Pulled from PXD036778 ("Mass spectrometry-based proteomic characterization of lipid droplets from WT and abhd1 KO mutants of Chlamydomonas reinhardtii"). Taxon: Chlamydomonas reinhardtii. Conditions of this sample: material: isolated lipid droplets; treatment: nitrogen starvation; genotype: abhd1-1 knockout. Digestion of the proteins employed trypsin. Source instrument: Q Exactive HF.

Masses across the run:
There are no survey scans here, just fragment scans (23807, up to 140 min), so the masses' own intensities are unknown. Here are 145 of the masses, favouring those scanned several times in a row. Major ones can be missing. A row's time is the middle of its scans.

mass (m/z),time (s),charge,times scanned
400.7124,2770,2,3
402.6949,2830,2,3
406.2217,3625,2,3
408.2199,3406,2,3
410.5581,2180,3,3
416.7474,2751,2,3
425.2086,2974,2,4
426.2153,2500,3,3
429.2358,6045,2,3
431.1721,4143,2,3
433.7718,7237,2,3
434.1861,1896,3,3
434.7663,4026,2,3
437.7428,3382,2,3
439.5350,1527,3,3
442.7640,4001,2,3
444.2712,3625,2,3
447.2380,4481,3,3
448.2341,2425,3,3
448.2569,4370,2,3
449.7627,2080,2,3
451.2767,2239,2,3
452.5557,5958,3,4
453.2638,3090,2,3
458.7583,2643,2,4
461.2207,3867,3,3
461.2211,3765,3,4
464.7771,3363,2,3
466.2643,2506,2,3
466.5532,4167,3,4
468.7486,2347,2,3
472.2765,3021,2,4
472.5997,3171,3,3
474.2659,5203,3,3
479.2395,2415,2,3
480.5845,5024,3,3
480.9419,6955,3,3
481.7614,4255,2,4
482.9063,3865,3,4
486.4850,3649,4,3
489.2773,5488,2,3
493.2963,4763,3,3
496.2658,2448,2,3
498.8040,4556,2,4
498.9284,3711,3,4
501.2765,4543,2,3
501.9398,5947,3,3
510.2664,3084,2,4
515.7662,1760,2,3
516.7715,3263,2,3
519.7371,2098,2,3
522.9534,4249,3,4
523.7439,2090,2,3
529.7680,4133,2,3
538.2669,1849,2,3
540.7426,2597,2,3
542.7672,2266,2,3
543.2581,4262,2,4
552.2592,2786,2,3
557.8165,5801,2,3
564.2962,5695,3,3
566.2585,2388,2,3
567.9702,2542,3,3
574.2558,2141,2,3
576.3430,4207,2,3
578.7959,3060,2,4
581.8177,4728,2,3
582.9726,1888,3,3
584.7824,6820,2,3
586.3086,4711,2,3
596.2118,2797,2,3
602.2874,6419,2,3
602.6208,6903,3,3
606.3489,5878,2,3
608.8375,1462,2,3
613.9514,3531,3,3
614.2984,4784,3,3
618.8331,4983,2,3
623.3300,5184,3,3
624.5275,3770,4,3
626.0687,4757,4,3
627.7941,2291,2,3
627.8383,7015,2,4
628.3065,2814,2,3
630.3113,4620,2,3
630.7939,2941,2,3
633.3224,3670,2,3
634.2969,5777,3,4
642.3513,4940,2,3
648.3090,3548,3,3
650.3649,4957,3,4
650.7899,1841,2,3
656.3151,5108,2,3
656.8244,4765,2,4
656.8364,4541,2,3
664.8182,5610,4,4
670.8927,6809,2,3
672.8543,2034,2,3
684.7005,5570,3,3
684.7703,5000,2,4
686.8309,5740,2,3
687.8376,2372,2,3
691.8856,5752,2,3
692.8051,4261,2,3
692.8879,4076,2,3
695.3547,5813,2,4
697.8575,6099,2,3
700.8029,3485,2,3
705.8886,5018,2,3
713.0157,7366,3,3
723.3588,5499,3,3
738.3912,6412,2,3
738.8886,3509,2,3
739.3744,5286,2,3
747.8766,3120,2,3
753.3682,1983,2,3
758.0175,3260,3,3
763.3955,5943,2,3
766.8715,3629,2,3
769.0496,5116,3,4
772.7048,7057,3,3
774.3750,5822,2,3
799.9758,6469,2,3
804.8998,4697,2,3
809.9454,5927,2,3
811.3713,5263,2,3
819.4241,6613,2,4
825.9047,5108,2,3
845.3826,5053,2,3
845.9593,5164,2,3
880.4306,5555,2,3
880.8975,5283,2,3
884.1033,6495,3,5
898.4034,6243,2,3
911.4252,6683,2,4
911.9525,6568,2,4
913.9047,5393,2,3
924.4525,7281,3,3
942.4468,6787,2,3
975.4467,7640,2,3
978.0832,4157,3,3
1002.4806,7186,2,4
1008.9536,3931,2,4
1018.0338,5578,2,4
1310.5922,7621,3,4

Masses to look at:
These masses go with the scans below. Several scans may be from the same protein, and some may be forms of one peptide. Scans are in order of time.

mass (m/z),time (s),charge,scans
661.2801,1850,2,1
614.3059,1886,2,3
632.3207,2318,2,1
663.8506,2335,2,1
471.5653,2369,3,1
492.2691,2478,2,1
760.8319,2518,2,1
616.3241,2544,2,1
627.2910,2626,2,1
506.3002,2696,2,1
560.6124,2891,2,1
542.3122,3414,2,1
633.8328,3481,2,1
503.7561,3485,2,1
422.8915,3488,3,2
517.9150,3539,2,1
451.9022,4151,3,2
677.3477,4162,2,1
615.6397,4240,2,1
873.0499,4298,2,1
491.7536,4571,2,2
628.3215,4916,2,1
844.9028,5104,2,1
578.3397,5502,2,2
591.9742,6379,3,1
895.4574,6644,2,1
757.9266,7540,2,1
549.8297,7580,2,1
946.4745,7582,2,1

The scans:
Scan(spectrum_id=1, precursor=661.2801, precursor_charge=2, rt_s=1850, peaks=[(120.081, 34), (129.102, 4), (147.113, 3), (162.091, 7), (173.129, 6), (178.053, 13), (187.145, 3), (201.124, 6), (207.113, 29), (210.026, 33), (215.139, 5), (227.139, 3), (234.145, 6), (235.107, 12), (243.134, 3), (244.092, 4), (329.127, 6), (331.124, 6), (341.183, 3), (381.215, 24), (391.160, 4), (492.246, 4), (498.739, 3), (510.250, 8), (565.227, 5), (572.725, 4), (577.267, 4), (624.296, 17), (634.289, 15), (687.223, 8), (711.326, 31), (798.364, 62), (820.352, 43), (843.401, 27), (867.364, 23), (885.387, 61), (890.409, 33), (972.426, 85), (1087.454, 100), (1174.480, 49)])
Fragment assignments: no assignments
Proposed peptide: none found

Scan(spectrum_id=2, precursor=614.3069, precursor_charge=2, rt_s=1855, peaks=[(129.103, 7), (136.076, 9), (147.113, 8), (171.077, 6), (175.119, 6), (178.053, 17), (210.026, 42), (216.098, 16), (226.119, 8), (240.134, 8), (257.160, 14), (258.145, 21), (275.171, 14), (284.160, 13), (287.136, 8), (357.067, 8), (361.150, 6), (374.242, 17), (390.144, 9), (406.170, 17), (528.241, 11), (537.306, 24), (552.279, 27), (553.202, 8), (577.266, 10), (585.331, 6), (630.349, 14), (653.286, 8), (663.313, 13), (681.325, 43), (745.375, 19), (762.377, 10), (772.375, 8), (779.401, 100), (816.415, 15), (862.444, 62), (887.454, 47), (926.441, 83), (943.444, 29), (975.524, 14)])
Fragment assignments: 779.401 y6 | 926.441 y7 | 862.444 y7-CH4SO | 537.306 y4 | 258.145 y2-NH3 | 406.170 int NQY | 374.242 y3 | 257.160 y2-H2O | 275.171 y2 | 975.524 y8-CH4SO | 284.160 b3-H2O | 762.377 y6-NH3 | 136.076 imm(Y) | 390.144 int M[+15.9949]NQ | 147.113 y1 | 129.103 y1-H2O | 171.077 b2-H2O
Proposed peptide: TSLM[+15.9949]NQYVQK
Estimated confidence: 99%
Source protein: GTP-binding protein YPTC5 (YPTC5, Q39573)

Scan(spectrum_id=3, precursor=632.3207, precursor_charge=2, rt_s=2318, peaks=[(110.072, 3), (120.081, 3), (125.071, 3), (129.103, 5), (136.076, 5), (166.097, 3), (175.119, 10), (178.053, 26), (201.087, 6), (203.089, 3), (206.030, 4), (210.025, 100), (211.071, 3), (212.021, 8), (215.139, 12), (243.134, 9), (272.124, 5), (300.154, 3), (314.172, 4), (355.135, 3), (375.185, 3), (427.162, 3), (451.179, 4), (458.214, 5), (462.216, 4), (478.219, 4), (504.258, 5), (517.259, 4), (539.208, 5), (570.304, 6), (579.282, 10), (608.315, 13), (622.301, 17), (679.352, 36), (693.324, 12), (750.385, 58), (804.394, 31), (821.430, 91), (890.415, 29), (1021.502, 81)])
Fragment assignments: 821.430 y7 | 1021.502 y9 | 750.385 y6 | 679.352 y5 | 804.394 y7-NH3 | 608.315 y4 | 215.139 a2 | 243.134 b2 | 201.087 int AE | 272.124 int AEA | 129.103 y1-H2O | 504.258 y3-NH3 | 314.172 b3
Proposed peptide: ELAEAAASW[+31.9898]RK
Estimated confidence: 85%
Source protein: Alpha-1,3/1,6-mannosyltransferase ALG2 (CHLRE_02g095147v5, A0A2K3E1V4)

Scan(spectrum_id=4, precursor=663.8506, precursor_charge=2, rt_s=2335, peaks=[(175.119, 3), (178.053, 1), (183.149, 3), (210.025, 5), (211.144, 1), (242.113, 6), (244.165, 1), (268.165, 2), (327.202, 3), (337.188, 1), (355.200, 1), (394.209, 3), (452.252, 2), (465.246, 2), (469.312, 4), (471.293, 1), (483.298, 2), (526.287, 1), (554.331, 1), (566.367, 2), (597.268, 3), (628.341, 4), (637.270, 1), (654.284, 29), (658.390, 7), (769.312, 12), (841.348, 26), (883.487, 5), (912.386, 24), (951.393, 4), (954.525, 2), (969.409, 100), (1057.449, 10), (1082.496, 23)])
Fragment assignments: 883.487 y9 | 954.525 y10 | 483.298 y5 | 526.287 y11++ | 554.331 y6 | 244.165 y2
Proposed peptide: TSSPALSEAPAAPK
Estimated confidence: 90%
Source protein: Ubiquitin thioesterase OTU (CHLRE_06g274700v5, A0A2K3DNK4)

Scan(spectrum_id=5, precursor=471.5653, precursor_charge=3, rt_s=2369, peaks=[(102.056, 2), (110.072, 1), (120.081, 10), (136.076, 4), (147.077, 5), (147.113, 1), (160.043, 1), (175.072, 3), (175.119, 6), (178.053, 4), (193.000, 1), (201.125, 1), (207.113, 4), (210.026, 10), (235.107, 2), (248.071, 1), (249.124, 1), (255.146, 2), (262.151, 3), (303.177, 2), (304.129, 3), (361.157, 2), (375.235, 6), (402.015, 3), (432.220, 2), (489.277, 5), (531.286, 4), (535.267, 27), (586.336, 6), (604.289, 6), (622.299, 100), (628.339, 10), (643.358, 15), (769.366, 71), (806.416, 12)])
Fragment assignments: no assignments
Proposed peptide: not identified

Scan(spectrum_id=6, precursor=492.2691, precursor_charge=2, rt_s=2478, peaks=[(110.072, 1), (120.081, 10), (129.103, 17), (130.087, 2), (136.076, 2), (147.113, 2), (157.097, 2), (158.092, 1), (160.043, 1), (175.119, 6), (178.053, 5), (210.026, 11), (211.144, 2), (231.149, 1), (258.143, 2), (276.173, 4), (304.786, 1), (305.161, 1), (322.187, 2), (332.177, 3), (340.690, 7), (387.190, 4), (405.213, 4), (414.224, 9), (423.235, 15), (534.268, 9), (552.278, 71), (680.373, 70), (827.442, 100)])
Fragment assignments: 827.442 y6 | 552.278 y4 | 680.373 y5 | 129.103 a2 | 423.235 y3 | 120.081 imm(F) | 534.268 y4-H2O | 414.224 y6++ | 340.690 y5++ | 175.119 y1 | 276.173 a3 | 405.213 b7++ | 332.177 y5-NH3++ | 322.187 y2 | 157.097 b2 | 258.143 int KE | 305.161 y2-NH3 | 158.092 y1-NH3
Proposed peptide: GVFKETFR
Estimated confidence: 99%
Source protein: Alpha-1,3/1,6-mannosyltransferase ALG2 (CHLRE_02g095147v5, A0A2K3E1V4)

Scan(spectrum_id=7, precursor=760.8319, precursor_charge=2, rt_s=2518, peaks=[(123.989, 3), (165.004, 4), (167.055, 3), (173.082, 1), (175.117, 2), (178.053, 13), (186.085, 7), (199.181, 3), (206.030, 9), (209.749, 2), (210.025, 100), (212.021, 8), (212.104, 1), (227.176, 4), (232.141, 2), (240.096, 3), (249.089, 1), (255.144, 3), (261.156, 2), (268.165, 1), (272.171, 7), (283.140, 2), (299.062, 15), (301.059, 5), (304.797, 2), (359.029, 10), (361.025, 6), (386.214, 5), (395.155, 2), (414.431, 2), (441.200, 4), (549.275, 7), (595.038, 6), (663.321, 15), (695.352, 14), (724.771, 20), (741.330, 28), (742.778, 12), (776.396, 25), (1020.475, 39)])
Fragment assignments: 1020.475 y8 | 776.396 y6 | 663.321 y5 | 186.085 b2 | 272.171 y2 | 549.275 y4 | 386.214 y3 | 255.144 y2-NH3 | 240.096 b3-NH3 | 175.117 y1
Proposed peptide: ANADEDELNYNPR
Estimated confidence: 99%
Source protein: Ubiquitin thioesterase OTU (CHLRE_06g274700v5, A0A2K3DNK4)

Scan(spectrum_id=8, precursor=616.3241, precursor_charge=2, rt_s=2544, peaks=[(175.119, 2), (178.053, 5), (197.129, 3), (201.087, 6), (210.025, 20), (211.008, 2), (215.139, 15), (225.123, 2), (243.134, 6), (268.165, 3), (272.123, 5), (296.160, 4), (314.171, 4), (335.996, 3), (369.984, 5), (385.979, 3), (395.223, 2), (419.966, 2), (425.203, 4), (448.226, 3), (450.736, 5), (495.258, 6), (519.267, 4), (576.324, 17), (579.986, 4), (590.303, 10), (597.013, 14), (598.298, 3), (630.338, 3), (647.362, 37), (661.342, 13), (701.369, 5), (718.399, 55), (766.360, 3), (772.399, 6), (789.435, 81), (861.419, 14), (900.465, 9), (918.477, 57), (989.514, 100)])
Against scan 3, the neutral mass is about 31.99 Da lighter. Shared peaks include scan 3's b2 and b3. Moved by the same mass: scan 3's y4 to 576.324, y5 to 647.362, y6 to 718.399, y7 to 789.435, y9 to 989.514.
Fragment assignments: 989.514 y9 | 789.435 y7 | 918.477 y8 | 718.399 y6 | 647.362 y5 | 576.324 y4 | 215.139 a2 | 900.465 y8-H2O | 495.258 y9++ | 243.134 b2 | 201.087 int AE | 701.369 y6-NH3 | 272.123 int AEA | 450.736 y8-H2O++ | 425.203 b4-H2O | 314.171 b3 | 296.160 b3-H2O | 630.338 y5-NH3 | 225.123 b2-H2O | 395.223 y7++
Proposed peptide: ELAEAAASWRK
Estimated confidence: 99%
Source protein: Alpha-1,3/1,6-mannosyltransferase ALG2 (CHLRE_02g095147v5, A0A2K3E1V4)

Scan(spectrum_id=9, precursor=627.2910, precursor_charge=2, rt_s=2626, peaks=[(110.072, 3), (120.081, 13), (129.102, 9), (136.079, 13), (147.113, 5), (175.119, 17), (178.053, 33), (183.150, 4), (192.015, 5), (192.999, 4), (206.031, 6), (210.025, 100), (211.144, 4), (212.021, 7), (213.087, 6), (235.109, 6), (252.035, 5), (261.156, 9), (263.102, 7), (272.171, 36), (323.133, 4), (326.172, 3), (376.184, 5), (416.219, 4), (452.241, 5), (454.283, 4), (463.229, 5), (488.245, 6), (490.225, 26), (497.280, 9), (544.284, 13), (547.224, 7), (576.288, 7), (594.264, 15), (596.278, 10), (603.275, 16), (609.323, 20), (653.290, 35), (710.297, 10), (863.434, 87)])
Fragment assignments: 863.434 y7 | 653.290 y5 | 490.225 y4 | 603.275 int PLYND | 120.081 imm(F) | 129.102 y1-H2O | 261.156 y2 | 263.102 b2 | 235.109 a2 | 376.184 y3 | 147.113 y1
Proposed peptide: FDQPLYNDNK
Estimated confidence: 99%
Source protein: Uncharacterized membrane protein ycf78 (ycf78, P36495)

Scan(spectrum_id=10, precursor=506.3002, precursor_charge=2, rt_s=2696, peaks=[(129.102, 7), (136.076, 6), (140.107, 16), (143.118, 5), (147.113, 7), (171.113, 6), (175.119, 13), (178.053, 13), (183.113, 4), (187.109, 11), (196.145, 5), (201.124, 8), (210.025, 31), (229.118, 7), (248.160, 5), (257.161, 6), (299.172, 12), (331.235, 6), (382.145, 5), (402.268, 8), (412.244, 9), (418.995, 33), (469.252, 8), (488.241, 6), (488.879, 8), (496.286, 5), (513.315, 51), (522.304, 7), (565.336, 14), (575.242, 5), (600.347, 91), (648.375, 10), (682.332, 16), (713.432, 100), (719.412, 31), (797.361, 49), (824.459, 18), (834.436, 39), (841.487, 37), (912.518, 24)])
Fragment assignments: 713.432 y6 | 600.347 y5 | 513.315 y4 | 841.487 y7 | 824.459 y7-NH3 | 175.119 y1 | 299.172 b3 | 412.244 y7-H2O++ | 201.124 int LS | 171.113 b2 | 257.161 y4++ | 496.286 y4-NH3 | 143.118 a2 | 183.113 int LS-H2O
Proposed peptide: VAQLSPLQR
Estimated confidence: 99%
Source protein: LysM domain-containing protein (CHLRE_06g307100v5, A0A2K3DRF4)

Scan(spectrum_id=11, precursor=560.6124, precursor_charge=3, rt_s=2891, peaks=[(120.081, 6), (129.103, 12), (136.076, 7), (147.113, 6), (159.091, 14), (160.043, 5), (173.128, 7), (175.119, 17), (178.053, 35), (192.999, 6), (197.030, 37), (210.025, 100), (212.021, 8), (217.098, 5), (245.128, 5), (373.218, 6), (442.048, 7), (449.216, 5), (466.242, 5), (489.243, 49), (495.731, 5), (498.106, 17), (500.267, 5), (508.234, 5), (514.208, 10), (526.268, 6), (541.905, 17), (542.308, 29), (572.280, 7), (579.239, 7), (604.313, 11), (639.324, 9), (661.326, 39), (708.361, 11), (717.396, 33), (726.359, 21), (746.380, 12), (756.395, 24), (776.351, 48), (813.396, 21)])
Fragment assignments: 489.243 y4 | 776.351 y7 | 661.326 y6 | 717.396 b6 | 175.119 y1 | 159.091 imm(W) | 604.313 b5 | 245.128 y4++
Proposed peptide: KVTM[+15.9949]QIWDTAGQER isolated at M+1
Estimated confidence: 90%
Source protein: GTP-binding protein YPTC5 (YPTC5, Q39573)

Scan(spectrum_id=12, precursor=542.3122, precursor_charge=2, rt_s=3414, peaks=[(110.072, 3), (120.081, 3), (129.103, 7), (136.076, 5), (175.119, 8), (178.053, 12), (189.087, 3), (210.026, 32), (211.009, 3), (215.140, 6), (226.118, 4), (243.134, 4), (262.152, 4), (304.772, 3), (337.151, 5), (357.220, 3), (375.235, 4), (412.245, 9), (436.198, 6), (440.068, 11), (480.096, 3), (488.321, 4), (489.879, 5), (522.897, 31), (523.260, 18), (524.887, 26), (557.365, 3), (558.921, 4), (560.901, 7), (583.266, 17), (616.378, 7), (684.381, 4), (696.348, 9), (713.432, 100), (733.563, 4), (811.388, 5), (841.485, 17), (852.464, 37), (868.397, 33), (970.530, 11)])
Fragment assignments: 713.432 y6 | 841.485 y7 | 970.530 y8 | 412.245 y7-H2O++ | 175.119 y1 | 616.378 y5 | 215.140 a2 | 243.134 b2 | 375.235 y3 | 488.321 y4 | 262.152 y2 | 357.220 y6++
Proposed peptide: LEQPQLLSR
Estimated confidence: 99%
Source protein: Cytochrome P450 (CHLRE_17g731750v5, A0A2K3CR11)

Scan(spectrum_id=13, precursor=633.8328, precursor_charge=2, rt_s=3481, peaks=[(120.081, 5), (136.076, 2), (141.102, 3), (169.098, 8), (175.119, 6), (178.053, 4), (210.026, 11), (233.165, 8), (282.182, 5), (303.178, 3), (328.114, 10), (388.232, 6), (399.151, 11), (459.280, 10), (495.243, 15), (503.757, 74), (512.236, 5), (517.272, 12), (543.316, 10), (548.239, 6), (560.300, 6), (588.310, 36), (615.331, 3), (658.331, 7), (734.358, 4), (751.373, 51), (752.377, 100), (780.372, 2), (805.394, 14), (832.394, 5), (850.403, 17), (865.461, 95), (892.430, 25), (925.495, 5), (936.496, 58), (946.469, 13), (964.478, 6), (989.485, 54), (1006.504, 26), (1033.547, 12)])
Fragment assignments: 503.757 y8++ | 989.485 y8-NH3 | 1006.504 y8 | 892.430 y7-NH3 | 495.243 y8-NH3++ | 805.394 y6-NH3 | 946.469 b8-H2O | 459.280 y3 | 233.165 a2 | 658.331 y5-NH3 | 560.300 y9++ | 548.239 int PSFTD | 175.119 y1 | 120.081 imm(F) | 303.178 y2
Proposed peptide: FLPSFTDRQR
Estimated confidence: 99%
Source protein: Alpha-1,3/1,6-mannosyltransferase ALG2 (CHLRE_02g095147v5, A0A2K3E1V4)

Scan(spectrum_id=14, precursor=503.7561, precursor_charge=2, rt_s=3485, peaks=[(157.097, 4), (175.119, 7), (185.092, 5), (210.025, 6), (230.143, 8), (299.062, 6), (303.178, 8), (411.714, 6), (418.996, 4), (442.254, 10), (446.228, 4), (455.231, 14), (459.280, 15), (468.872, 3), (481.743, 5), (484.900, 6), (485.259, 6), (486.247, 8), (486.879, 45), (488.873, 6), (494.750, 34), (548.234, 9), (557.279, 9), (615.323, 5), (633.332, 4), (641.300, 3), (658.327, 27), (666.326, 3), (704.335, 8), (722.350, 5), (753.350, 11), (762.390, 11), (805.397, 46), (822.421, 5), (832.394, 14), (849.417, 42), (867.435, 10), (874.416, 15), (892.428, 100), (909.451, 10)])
Relative to scan 13, the neutral mass is about 260.15 Da lighter. Shared peaks include that scan's y1, y2 and y3.
Fragment assignments: 892.428 y7-NH3 | 805.397 y6-NH3 | 494.750 precursor-H2O++ | 658.327 y5-NH3 | 459.280 y3 | 832.394 b7 | 455.231 y7++ | 442.254 y3-NH3 | 909.451 y7 | 548.234 b5 | 557.279 y4-NH3 | 303.178 y2 | 704.335 b6 | 175.119 y1 | 411.714 y6++ | 822.421 y6 | 185.092 b2 | 446.228 y7-H2O++ | 157.097 a2
Proposed peptide: PSFTDRQR
Estimated confidence: 99%
Source protein: Alpha-1,3/1,6-mannosyltransferase ALG2 (CHLRE_02g095147v5, A0A2K3E1V4)

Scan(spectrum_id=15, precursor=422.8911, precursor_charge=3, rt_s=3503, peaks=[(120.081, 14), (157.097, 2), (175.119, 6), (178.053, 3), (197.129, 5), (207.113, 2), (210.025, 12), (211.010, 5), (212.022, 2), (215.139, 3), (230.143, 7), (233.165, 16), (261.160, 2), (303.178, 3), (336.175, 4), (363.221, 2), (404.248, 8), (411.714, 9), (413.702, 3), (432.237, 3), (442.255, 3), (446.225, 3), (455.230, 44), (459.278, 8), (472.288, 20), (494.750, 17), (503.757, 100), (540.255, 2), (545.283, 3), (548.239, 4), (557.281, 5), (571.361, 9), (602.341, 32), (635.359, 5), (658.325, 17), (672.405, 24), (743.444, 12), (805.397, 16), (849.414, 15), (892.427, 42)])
The same neutral mass as scan 13, at another charge and at about the same time. The peaks in common include scan 13's y1, y2, y3 and y8++.
Fragment assignments: 503.757 y8++ | 455.230 y7++ | 892.427 y7-NH3 | 658.325 y5-NH3 | 494.750 y8-H2O++ | 233.165 a2 | 805.397 y6-NH3 | 120.081 imm(F) | 411.714 y6++ | 459.278 y3 | 230.143 y3++ | 175.119 y1 | 557.281 y4-NH3 | 548.239 int PSFTD | 336.175 y8+++ | 442.255 y3-NH3 | 446.225 y7-H2O++ | 303.178 y2 | 261.160 b2
Proposed peptide: FLPSFTDRQR
Estimated confidence: 99%
Source protein: Alpha-1,3/1,6-mannosyltransferase ALG2 (CHLRE_02g095147v5, A0A2K3E1V4)

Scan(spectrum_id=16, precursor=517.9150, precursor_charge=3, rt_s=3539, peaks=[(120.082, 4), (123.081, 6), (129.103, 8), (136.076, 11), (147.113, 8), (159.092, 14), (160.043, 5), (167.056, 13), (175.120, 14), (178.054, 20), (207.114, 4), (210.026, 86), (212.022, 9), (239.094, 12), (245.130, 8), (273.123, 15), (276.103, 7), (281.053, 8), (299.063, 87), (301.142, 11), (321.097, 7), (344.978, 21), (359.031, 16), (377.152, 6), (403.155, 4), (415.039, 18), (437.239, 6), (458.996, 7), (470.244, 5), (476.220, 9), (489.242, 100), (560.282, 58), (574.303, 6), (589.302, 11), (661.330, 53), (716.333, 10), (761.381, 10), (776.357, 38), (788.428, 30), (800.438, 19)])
Fragment assignments: 489.242 y4 | 560.282 y5 | 661.330 y6 | 776.357 y7 | 159.092 imm(W) | 175.120 y1 | 589.302 b5 | 476.220 b4 | 377.152 int TM[+15.9949]Q
Proposed peptide: VTM[+15.9949]QIWDTAGQER isolated at M+1
Estimated confidence: 99%
Source protein: GTP-binding protein YPTC5 (YPTC5, Q39573)

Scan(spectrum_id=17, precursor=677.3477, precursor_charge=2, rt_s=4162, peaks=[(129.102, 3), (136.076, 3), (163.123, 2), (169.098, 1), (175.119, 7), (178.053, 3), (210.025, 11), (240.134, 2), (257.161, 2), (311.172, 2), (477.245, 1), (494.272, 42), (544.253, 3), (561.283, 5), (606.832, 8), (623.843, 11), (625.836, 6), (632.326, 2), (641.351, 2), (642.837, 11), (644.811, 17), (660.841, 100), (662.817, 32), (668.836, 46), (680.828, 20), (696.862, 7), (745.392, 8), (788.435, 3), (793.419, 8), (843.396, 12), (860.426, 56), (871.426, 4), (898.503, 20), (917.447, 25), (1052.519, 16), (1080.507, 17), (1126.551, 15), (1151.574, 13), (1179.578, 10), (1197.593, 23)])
Fragment assignments: 860.426 b8 | 668.836 precursor-NH3++ | 494.272 y4 | 917.447 b9 | 1197.593 y11 | 1080.507 b10 | 1052.519 a10 | 1126.551 y10 | 843.396 b8-NH3 | 1179.578 b11 | 745.392 b7 | 793.419 y7 | 175.119 y1 | 561.283 b5 | 544.253 b5-NH3 | 136.076 imm(Y) | 257.161 y2-NH3 | 477.245 y4-NH3
Proposed peptide: RAFGEALDGYVR
Estimated confidence: 99%
Source protein: Alpha-1,3/1,6-mannosyltransferase ALG2 (CHLRE_02g095147v5, A0A2K3E1V4)

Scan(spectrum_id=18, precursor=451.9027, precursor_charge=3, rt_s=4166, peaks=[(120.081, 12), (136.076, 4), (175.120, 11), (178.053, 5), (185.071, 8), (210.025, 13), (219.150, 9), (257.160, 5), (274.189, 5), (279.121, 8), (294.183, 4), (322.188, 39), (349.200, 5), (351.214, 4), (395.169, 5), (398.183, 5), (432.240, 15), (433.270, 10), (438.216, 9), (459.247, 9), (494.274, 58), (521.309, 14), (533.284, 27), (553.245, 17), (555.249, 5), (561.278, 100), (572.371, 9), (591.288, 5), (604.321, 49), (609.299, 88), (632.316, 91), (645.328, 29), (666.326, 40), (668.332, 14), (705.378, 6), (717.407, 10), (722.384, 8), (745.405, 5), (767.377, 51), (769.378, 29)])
Same neutral mass as scan 17, at another charge and at about the same time. Shared peaks include that scan's b5, b7, y1 and y4.
Fragment assignments: 561.278 b5 | 632.316 b6 | 609.299 y5 | 494.274 y4 | 604.321 a6 | 533.284 a5 | 432.240 b4 | 120.081 imm(F) | 175.120 y1 | 717.407 a7 | 722.384 y6 | 591.288 y5-H2O | 274.189 y2 | 745.405 b7 | 257.160 y2-NH3 | 136.076 imm(Y)
Proposed peptide: RAFGEALDGYVR
Estimated confidence: 99%
Source protein: Alpha-1,3/1,6-mannosyltransferase ALG2 (CHLRE_02g095147v5, A0A2K3E1V4)

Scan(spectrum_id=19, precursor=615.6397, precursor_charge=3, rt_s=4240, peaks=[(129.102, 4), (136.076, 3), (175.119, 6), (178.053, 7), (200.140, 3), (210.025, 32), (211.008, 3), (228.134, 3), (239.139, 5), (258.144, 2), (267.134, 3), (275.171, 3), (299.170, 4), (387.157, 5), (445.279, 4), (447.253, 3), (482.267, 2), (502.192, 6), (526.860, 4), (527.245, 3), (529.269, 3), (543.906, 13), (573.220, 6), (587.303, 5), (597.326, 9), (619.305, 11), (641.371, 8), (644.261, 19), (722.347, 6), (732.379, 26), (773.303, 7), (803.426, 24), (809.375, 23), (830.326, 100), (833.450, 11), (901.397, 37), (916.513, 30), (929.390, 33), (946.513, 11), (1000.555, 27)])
Fragment assignments: 830.326 b8 | 901.397 a9 | 929.390 b9 | 916.513 y9 | 732.379 y7 | 803.426 y8 | 644.261 b6 | 773.303 b7 | 573.220 b5 | 502.192 b4 | 387.157 b3 | 299.170 int GIQ | 129.102 y1-H2O | 445.279 y4 | 275.171 y2 | 258.144 y2-NH3
Proposed peptide: RDDDAAEGVLADTAGIQK
Estimated confidence: 99%
Source protein: Uncharacterized protein (CHLRE_16g691327v5, A0A2K3CWA7)

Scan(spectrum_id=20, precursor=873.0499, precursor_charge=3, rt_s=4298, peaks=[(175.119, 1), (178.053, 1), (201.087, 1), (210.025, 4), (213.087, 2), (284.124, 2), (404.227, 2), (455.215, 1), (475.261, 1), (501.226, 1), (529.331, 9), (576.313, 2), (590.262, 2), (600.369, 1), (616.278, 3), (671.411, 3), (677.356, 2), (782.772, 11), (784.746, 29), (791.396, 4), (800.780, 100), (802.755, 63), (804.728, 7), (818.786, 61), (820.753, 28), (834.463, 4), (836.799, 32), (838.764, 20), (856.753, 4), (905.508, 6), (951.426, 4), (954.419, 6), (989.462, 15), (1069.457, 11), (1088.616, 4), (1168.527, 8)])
Fragment assignments: 1069.457 y9 | 1168.527 y10 | 954.419 y8 | 791.396 y7 | 677.356 y6 | 576.313 y5 | 404.227 y3 | 501.226 b4 | 175.119 y1 | 475.261 y4
Proposed peptide: NEKEEELFM[+15.9949]PDAVDM[+31.9898]NTTATQR
Estimated confidence: 40%
Source protein: GTP-binding protein YPTC5 (YPTC5, Q39573), if the peptide is right

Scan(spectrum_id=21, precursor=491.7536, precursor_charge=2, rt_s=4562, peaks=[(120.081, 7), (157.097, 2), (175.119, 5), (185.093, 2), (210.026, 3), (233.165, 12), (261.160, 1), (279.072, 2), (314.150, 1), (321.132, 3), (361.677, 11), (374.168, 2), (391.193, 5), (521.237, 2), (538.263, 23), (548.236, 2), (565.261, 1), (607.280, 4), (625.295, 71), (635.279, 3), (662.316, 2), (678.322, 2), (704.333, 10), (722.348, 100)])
Relative to scan 13, the neutral mass is about 284.16 Da lighter. Shared peaks include scan 13's y1. Shifted by that mass, divided by the ion's charge: that scan's y8 to 722.348 (y6 here), y8++ to 361.677 (y6++ here).
Fragment assignments: 722.348 y6 | 625.295 y5 | 538.263 y4 | 233.165 a2 | 361.677 y6++ | 704.333 y6-H2O | 120.081 imm(F) | 175.119 y1 | 391.193 y3 | 607.280 y5-H2O | 548.236 int PSFTD | 185.093 int PS | 374.168 y3-NH3 | 157.097 int PS-CO | 521.237 y4-NH3 | 261.160 b2
Proposed peptide: FLPSFTDR
Estimated confidence: 99%
Source protein: Alpha-1,3/1,6-mannosyltransferase ALG2 (CHLRE_02g095147v5, A0A2K3E1V4)

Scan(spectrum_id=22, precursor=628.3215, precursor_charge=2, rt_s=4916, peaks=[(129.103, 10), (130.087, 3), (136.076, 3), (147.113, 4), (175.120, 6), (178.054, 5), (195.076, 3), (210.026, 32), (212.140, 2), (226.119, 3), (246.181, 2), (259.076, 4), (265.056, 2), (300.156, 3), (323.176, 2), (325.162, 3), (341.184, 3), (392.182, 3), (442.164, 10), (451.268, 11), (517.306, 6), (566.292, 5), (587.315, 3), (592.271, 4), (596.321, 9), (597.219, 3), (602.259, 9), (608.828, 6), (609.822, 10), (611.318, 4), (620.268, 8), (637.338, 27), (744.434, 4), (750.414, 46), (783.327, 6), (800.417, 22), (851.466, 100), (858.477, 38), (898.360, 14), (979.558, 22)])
Fragment assignments: 851.466 y7 | 750.414 y6 | 637.338 y5 | 979.558 y8 | 451.268 y3 | 596.321 precursor-CH4SO++ | 175.120 y1 | 566.292 y4 | 259.076 b2-H2O | 392.182 int DYI | 300.156 int LAD | 136.076 imm(Y) | 341.184 b3-CH4SO
Proposed peptide: [+42.0106]-SM[+15.9949]KTLADYIR
Estimated confidence: 99%
Source protein: Uncharacterized protein (CHLRE_11g467640v5, A8JA22)

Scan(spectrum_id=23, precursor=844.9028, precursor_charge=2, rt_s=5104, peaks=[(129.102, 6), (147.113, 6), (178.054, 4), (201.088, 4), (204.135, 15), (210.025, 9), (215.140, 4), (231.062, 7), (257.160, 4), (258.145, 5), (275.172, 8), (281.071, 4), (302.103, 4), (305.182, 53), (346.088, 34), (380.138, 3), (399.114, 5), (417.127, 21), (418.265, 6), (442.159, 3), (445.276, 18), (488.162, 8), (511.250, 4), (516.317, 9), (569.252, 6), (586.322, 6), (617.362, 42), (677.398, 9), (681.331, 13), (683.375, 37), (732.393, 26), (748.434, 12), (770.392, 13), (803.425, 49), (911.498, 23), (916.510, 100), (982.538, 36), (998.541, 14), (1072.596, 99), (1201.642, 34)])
Against scan 19, this peptide measures about 156.11 Da lighter. Shared peaks include that scan's y2, y4, y7, y8 and y9. Shifted by that mass: scan 19's b4 to 346.088 (b3 here), b6 to 488.162 (b5 here).
Fragment assignments: 916.510 y9 | 1072.596 y11 | 803.425 y8 | 617.362 y6 | 346.088 b3 | 1201.642 y12 | 732.393 y7 | 417.127 b4 | 445.276 y4 | 998.541 y10-NH3 | 516.317 y5 | 275.172 y2 | 488.162 b5 | 231.062 b2 | 129.102 y1-H2O | 147.113 y1 | 258.145 y2-NH3 | 399.114 b4-H2O | 201.088 int AE | 257.160 y2-H2O
Proposed peptide: DDDAAEGVLADTAGIQK
Estimated confidence: 99%
Source protein: Uncharacterized protein (CHLRE_16g691327v5, A0A2K3CWA7)

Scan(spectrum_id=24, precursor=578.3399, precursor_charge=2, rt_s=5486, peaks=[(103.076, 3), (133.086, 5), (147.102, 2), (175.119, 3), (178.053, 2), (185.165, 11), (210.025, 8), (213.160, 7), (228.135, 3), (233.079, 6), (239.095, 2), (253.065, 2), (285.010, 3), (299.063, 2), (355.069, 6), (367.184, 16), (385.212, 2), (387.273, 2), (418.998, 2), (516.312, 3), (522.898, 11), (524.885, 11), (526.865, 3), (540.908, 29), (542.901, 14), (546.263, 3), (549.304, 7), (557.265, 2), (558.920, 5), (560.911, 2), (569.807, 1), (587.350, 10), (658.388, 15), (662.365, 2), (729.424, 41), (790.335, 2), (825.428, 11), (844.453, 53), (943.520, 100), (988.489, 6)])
Fragment assignments: 943.520 y9 | 844.453 y8 | 729.424 y7 | 658.388 y6 | 185.165 a2 | 587.350 y5 | 213.160 b2 | 175.119 y1 | 516.312 y4 | 387.273 y3
Proposed peptide: LVVDAAAELVR
Estimated confidence: 99%
Source protein: Alpha-1,3/1,6-mannosyltransferase ALG2 (CHLRE_02g095147v5, A0A2K3E1V4)

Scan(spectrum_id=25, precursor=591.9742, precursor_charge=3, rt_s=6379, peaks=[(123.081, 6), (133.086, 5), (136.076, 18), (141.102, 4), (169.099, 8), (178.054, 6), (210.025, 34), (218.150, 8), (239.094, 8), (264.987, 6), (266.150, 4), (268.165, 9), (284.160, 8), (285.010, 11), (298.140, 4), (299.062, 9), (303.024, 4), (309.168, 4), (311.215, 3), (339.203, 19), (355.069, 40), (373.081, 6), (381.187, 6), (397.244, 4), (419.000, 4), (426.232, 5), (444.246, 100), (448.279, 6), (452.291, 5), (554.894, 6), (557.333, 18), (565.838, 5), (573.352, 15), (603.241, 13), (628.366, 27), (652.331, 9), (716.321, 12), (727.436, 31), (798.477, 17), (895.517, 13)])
Fragment assignments: 444.246 y4 | 727.436 y7 | 628.366 y6 | 339.203 int PAVA | 557.333 y5 | 136.076 imm(Y) | 798.477 y8 | 895.517 y9 | 603.241 b6 | 716.321 b7 | 268.165 int PAV | 652.331 b7-CH4SO | 284.160 int PSV | 169.099 int PA | 218.150 y2 | 426.232 y4-H2O | 298.140 int PEA | 397.244 int PSVL | 266.150 int PSV-H2O | 141.102 int PA-CO
Proposed peptide: GM[+15.9949]DPSVLYPAVAIPEAK
Estimated confidence: 99%
Source protein: Alpha-1,3/1,6-mannosyltransferase ALG2 (CHLRE_02g095147v5, A0A2K3E1V4)

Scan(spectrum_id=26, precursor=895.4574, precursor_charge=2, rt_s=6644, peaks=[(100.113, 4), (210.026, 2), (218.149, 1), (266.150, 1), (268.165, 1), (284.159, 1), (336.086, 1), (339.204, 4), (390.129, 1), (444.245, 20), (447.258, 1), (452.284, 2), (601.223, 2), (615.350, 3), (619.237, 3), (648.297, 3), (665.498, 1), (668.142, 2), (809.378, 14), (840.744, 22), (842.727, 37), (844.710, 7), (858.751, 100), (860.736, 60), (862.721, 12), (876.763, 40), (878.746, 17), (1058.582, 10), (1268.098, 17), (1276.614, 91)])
Fragment assignments: 444.245 y4 | 1058.582 y10 | 619.237 b6 | 601.223 b6-H2O | 218.149 y2 | 336.086 b3
Proposed peptide: GM[+31.9898]DPSVLYPAVAIPEAK
Estimated confidence: 35%
Source protein: Alpha-1,3/1,6-mannosyltransferase ALG2 (CHLRE_02g095147v5, A0A2K3E1V4), if the peptide is right

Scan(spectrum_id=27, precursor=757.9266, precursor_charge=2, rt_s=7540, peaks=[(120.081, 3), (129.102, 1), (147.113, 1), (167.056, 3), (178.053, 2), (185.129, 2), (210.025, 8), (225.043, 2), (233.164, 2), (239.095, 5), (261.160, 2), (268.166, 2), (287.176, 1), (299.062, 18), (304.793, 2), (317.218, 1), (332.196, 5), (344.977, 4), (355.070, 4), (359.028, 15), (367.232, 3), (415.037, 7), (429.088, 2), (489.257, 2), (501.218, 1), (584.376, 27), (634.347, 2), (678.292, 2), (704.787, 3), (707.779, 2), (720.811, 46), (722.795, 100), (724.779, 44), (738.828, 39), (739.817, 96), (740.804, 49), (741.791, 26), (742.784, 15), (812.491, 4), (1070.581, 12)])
Fragment assignments: 584.376 y6 | 1070.581 y10 | 332.196 b3 | 812.491 y8 | 120.081 imm(F) | 185.129 b2 | 147.113 y1 | 129.102 y1-H2O | 317.218 y3
Proposed peptide: IAFLEEEVPGLVAK
Estimated confidence: 90%
Source protein: Uncharacterized protein (CHLRE_04g217800v5, A0A2K3DTE3)

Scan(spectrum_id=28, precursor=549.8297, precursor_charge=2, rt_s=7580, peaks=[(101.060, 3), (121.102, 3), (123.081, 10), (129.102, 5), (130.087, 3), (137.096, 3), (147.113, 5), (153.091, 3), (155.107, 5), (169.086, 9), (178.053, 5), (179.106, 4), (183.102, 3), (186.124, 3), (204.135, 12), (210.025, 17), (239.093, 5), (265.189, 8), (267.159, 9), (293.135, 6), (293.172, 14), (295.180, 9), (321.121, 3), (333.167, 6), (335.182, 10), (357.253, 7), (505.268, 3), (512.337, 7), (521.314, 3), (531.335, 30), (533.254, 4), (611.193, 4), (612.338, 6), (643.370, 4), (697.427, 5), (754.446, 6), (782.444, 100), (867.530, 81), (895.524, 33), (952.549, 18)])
Fragment assignments: 782.444 b8 | 867.530 a9 | 895.524 b9 | 952.549 b10 | 204.135 y2 | 754.446 a8 | 129.102 y1-H2O | 147.113 y1 | 130.087 y1-NH3 | 186.124 y2-H2O
Proposed peptide: SVLPIGQSIGK
Estimated confidence: 70%
Source protein: TOG domain-containing protein (CHLRE_18g749247v5, A0A2K3CNJ0), if the peptide is right

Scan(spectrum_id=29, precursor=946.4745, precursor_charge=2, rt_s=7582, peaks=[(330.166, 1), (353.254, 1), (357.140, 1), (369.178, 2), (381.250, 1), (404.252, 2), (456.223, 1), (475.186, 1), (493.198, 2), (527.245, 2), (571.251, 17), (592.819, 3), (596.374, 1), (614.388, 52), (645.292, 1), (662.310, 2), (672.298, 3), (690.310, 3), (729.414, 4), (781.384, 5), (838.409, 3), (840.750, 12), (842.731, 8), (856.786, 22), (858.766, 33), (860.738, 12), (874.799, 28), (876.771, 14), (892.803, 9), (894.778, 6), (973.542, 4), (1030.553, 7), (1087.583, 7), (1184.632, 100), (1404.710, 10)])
Fragment assignments: 1184.632 y12 | 614.388 y6 | 571.251 int PGGPFD | 1404.710 y14 | 1087.583 y11 | 1030.553 y10 | 973.542 y9 | 729.414 y7 | 690.310 b7-H2O | 592.819 y12++ | 404.252 y4 | 527.245 b6-H2O | 456.223 int PGGPF | 357.140 b4-H2O | 381.250 int PLGL | 330.166 int SEL | 596.374 y6-H2O
Proposed peptide: GTSELGYPGGPFDPLGLSK
Estimated confidence: 90%
Source protein: Chlorophyll a-b binding protein, chloroplastic (LhcI-4, Q75VY7)

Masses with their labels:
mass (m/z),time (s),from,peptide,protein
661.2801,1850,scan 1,not assigned,-
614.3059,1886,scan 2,TSLM[+15.9949]NQYVQK,YPTC5
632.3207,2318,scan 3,ELAEAAASW[+31.9898]RK,"Alpha-1,3/1,6-mannosyltransferase ALG2 (A0A2K3E1V4)"
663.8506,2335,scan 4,TSSPALSEAPAAPK,Ubiquitin thioesterase OTU (A0A2K3DNK4)
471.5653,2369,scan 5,not assigned,-
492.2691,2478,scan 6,GVFKETFR,"Alpha-1,3/1,6-mannosyltransferase ALG2 (A0A2K3E1V4)"
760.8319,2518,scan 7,ANADEDELNYNPR,Ubiquitin thioesterase OTU (A0A2K3DNK4)
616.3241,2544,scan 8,ELAEAAASWRK,"Alpha-1,3/1,6-mannosyltransferase ALG2 (A0A2K3E1V4)"
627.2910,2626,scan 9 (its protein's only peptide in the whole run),FDQPLYNDNK,ycf78 (rests on one peptide)
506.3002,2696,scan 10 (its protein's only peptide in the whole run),VAQLSPLQR,LysM domain-containing protein (A0A2K3DRF4) (rests on one peptide)
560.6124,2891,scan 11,KVTM[+15.9949]QIWDTAGQER isolated at M+1,YPTC5
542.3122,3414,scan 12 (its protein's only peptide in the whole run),LEQPQLLSR,Cytochrome P450 (A0A2K3CR11) (rests on one peptide)
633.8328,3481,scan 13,FLPSFTDRQR,"Alpha-1,3/1,6-mannosyltransferase ALG2 (A0A2K3E1V4)"
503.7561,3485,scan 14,PSFTDRQR,"Alpha-1,3/1,6-mannosyltransferase ALG2 (A0A2K3E1V4)"
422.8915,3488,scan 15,FLPSFTDRQR,"Alpha-1,3/1,6-mannosyltransferase ALG2 (A0A2K3E1V4)"
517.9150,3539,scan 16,VTM[+15.9949]QIWDTAGQER isolated at M+1,YPTC5
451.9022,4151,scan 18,RAFGEALDGYVR,"Alpha-1,3/1,6-mannosyltransferase ALG2 (A0A2K3E1V4)"
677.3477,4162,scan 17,RAFGEALDGYVR,"Alpha-1,3/1,6-mannosyltransferase ALG2 (A0A2K3E1V4)"
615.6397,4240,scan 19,RDDDAAEGVLADTAGIQK,Uncharacterized protein (A0A2K3CWA7)
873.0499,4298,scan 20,NEKEEELFM[+15.9949]PDAVDM[+31.9898]NTTATQR (only a guess),"YPTC5, if the peptide is right"
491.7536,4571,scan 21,FLPSFTDR,"Alpha-1,3/1,6-mannosyltransferase ALG2 (A0A2K3E1V4)"
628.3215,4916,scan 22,[+42.0106]-SM[+15.9949]KTLADYIR,Uncharacterized protein (A8JA22)
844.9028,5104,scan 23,DDDAAEGVLADTAGIQK,Uncharacterized protein (A0A2K3CWA7)
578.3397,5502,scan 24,LVVDAAAELVR,"Alpha-1,3/1,6-mannosyltransferase ALG2 (A0A2K3E1V4)"
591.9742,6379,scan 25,GM[+15.9949]DPSVLYPAVAIPEAK,"Alpha-1,3/1,6-mannosyltransferase ALG2 (A0A2K3E1V4)"
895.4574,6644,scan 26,GM[+31.9898]DPSVLYPAVAIPEAK (only a guess),"Alpha-1,3/1,6-mannosyltransferase ALG2 (A0A2K3E1V4), if the peptide is right"
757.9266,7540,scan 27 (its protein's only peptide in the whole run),IAFLEEEVPGLVAK,Uncharacterized protein (A0A2K3DTE3) (rests on one peptide)
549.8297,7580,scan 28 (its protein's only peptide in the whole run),SVLPIGQSIGK (uncertain),"TOG domain-containing protein (A0A2K3CNJ0), if the peptide is right (rests on one peptide)"
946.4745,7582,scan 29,GTSELGYPGGPFDPLGLSK,LhcI-4

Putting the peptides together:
- Scans 2, 11 and 16: 3 peptides of GTP-binding protein YPTC5 (YPTC5, Q39573). These scans cover residues 22-31 and 56-69 of its 206 residues. Scan 20 may belong here too.
- Scans 3, 6, 8, 13, 14, 15, 17, 18, 21, 24 and 25: 8 peptides of Alpha-1,3/1,6-mannosyltransferase ALG2 (CHLRE_02g095147v5, A0A2K3E1V4). These scans cover residues 24-34, 181-188, 194-221, 324-333 and 437-448 of its 471 residues. Scan 26 may belong here too.
- Scans 4 and 7: 2 peptides of Ubiquitin thioesterase OTU (CHLRE_06g274700v5, A0A2K3DNK4). These scans cover residues 2-15 and 260-272 of its 448 residues.
- Scans 19 and 23: 2 peptides of Uncharacterized protein (CHLRE_16g691327v5, A0A2K3CWA7). These scans cover residues 61-78 of its 645 residues.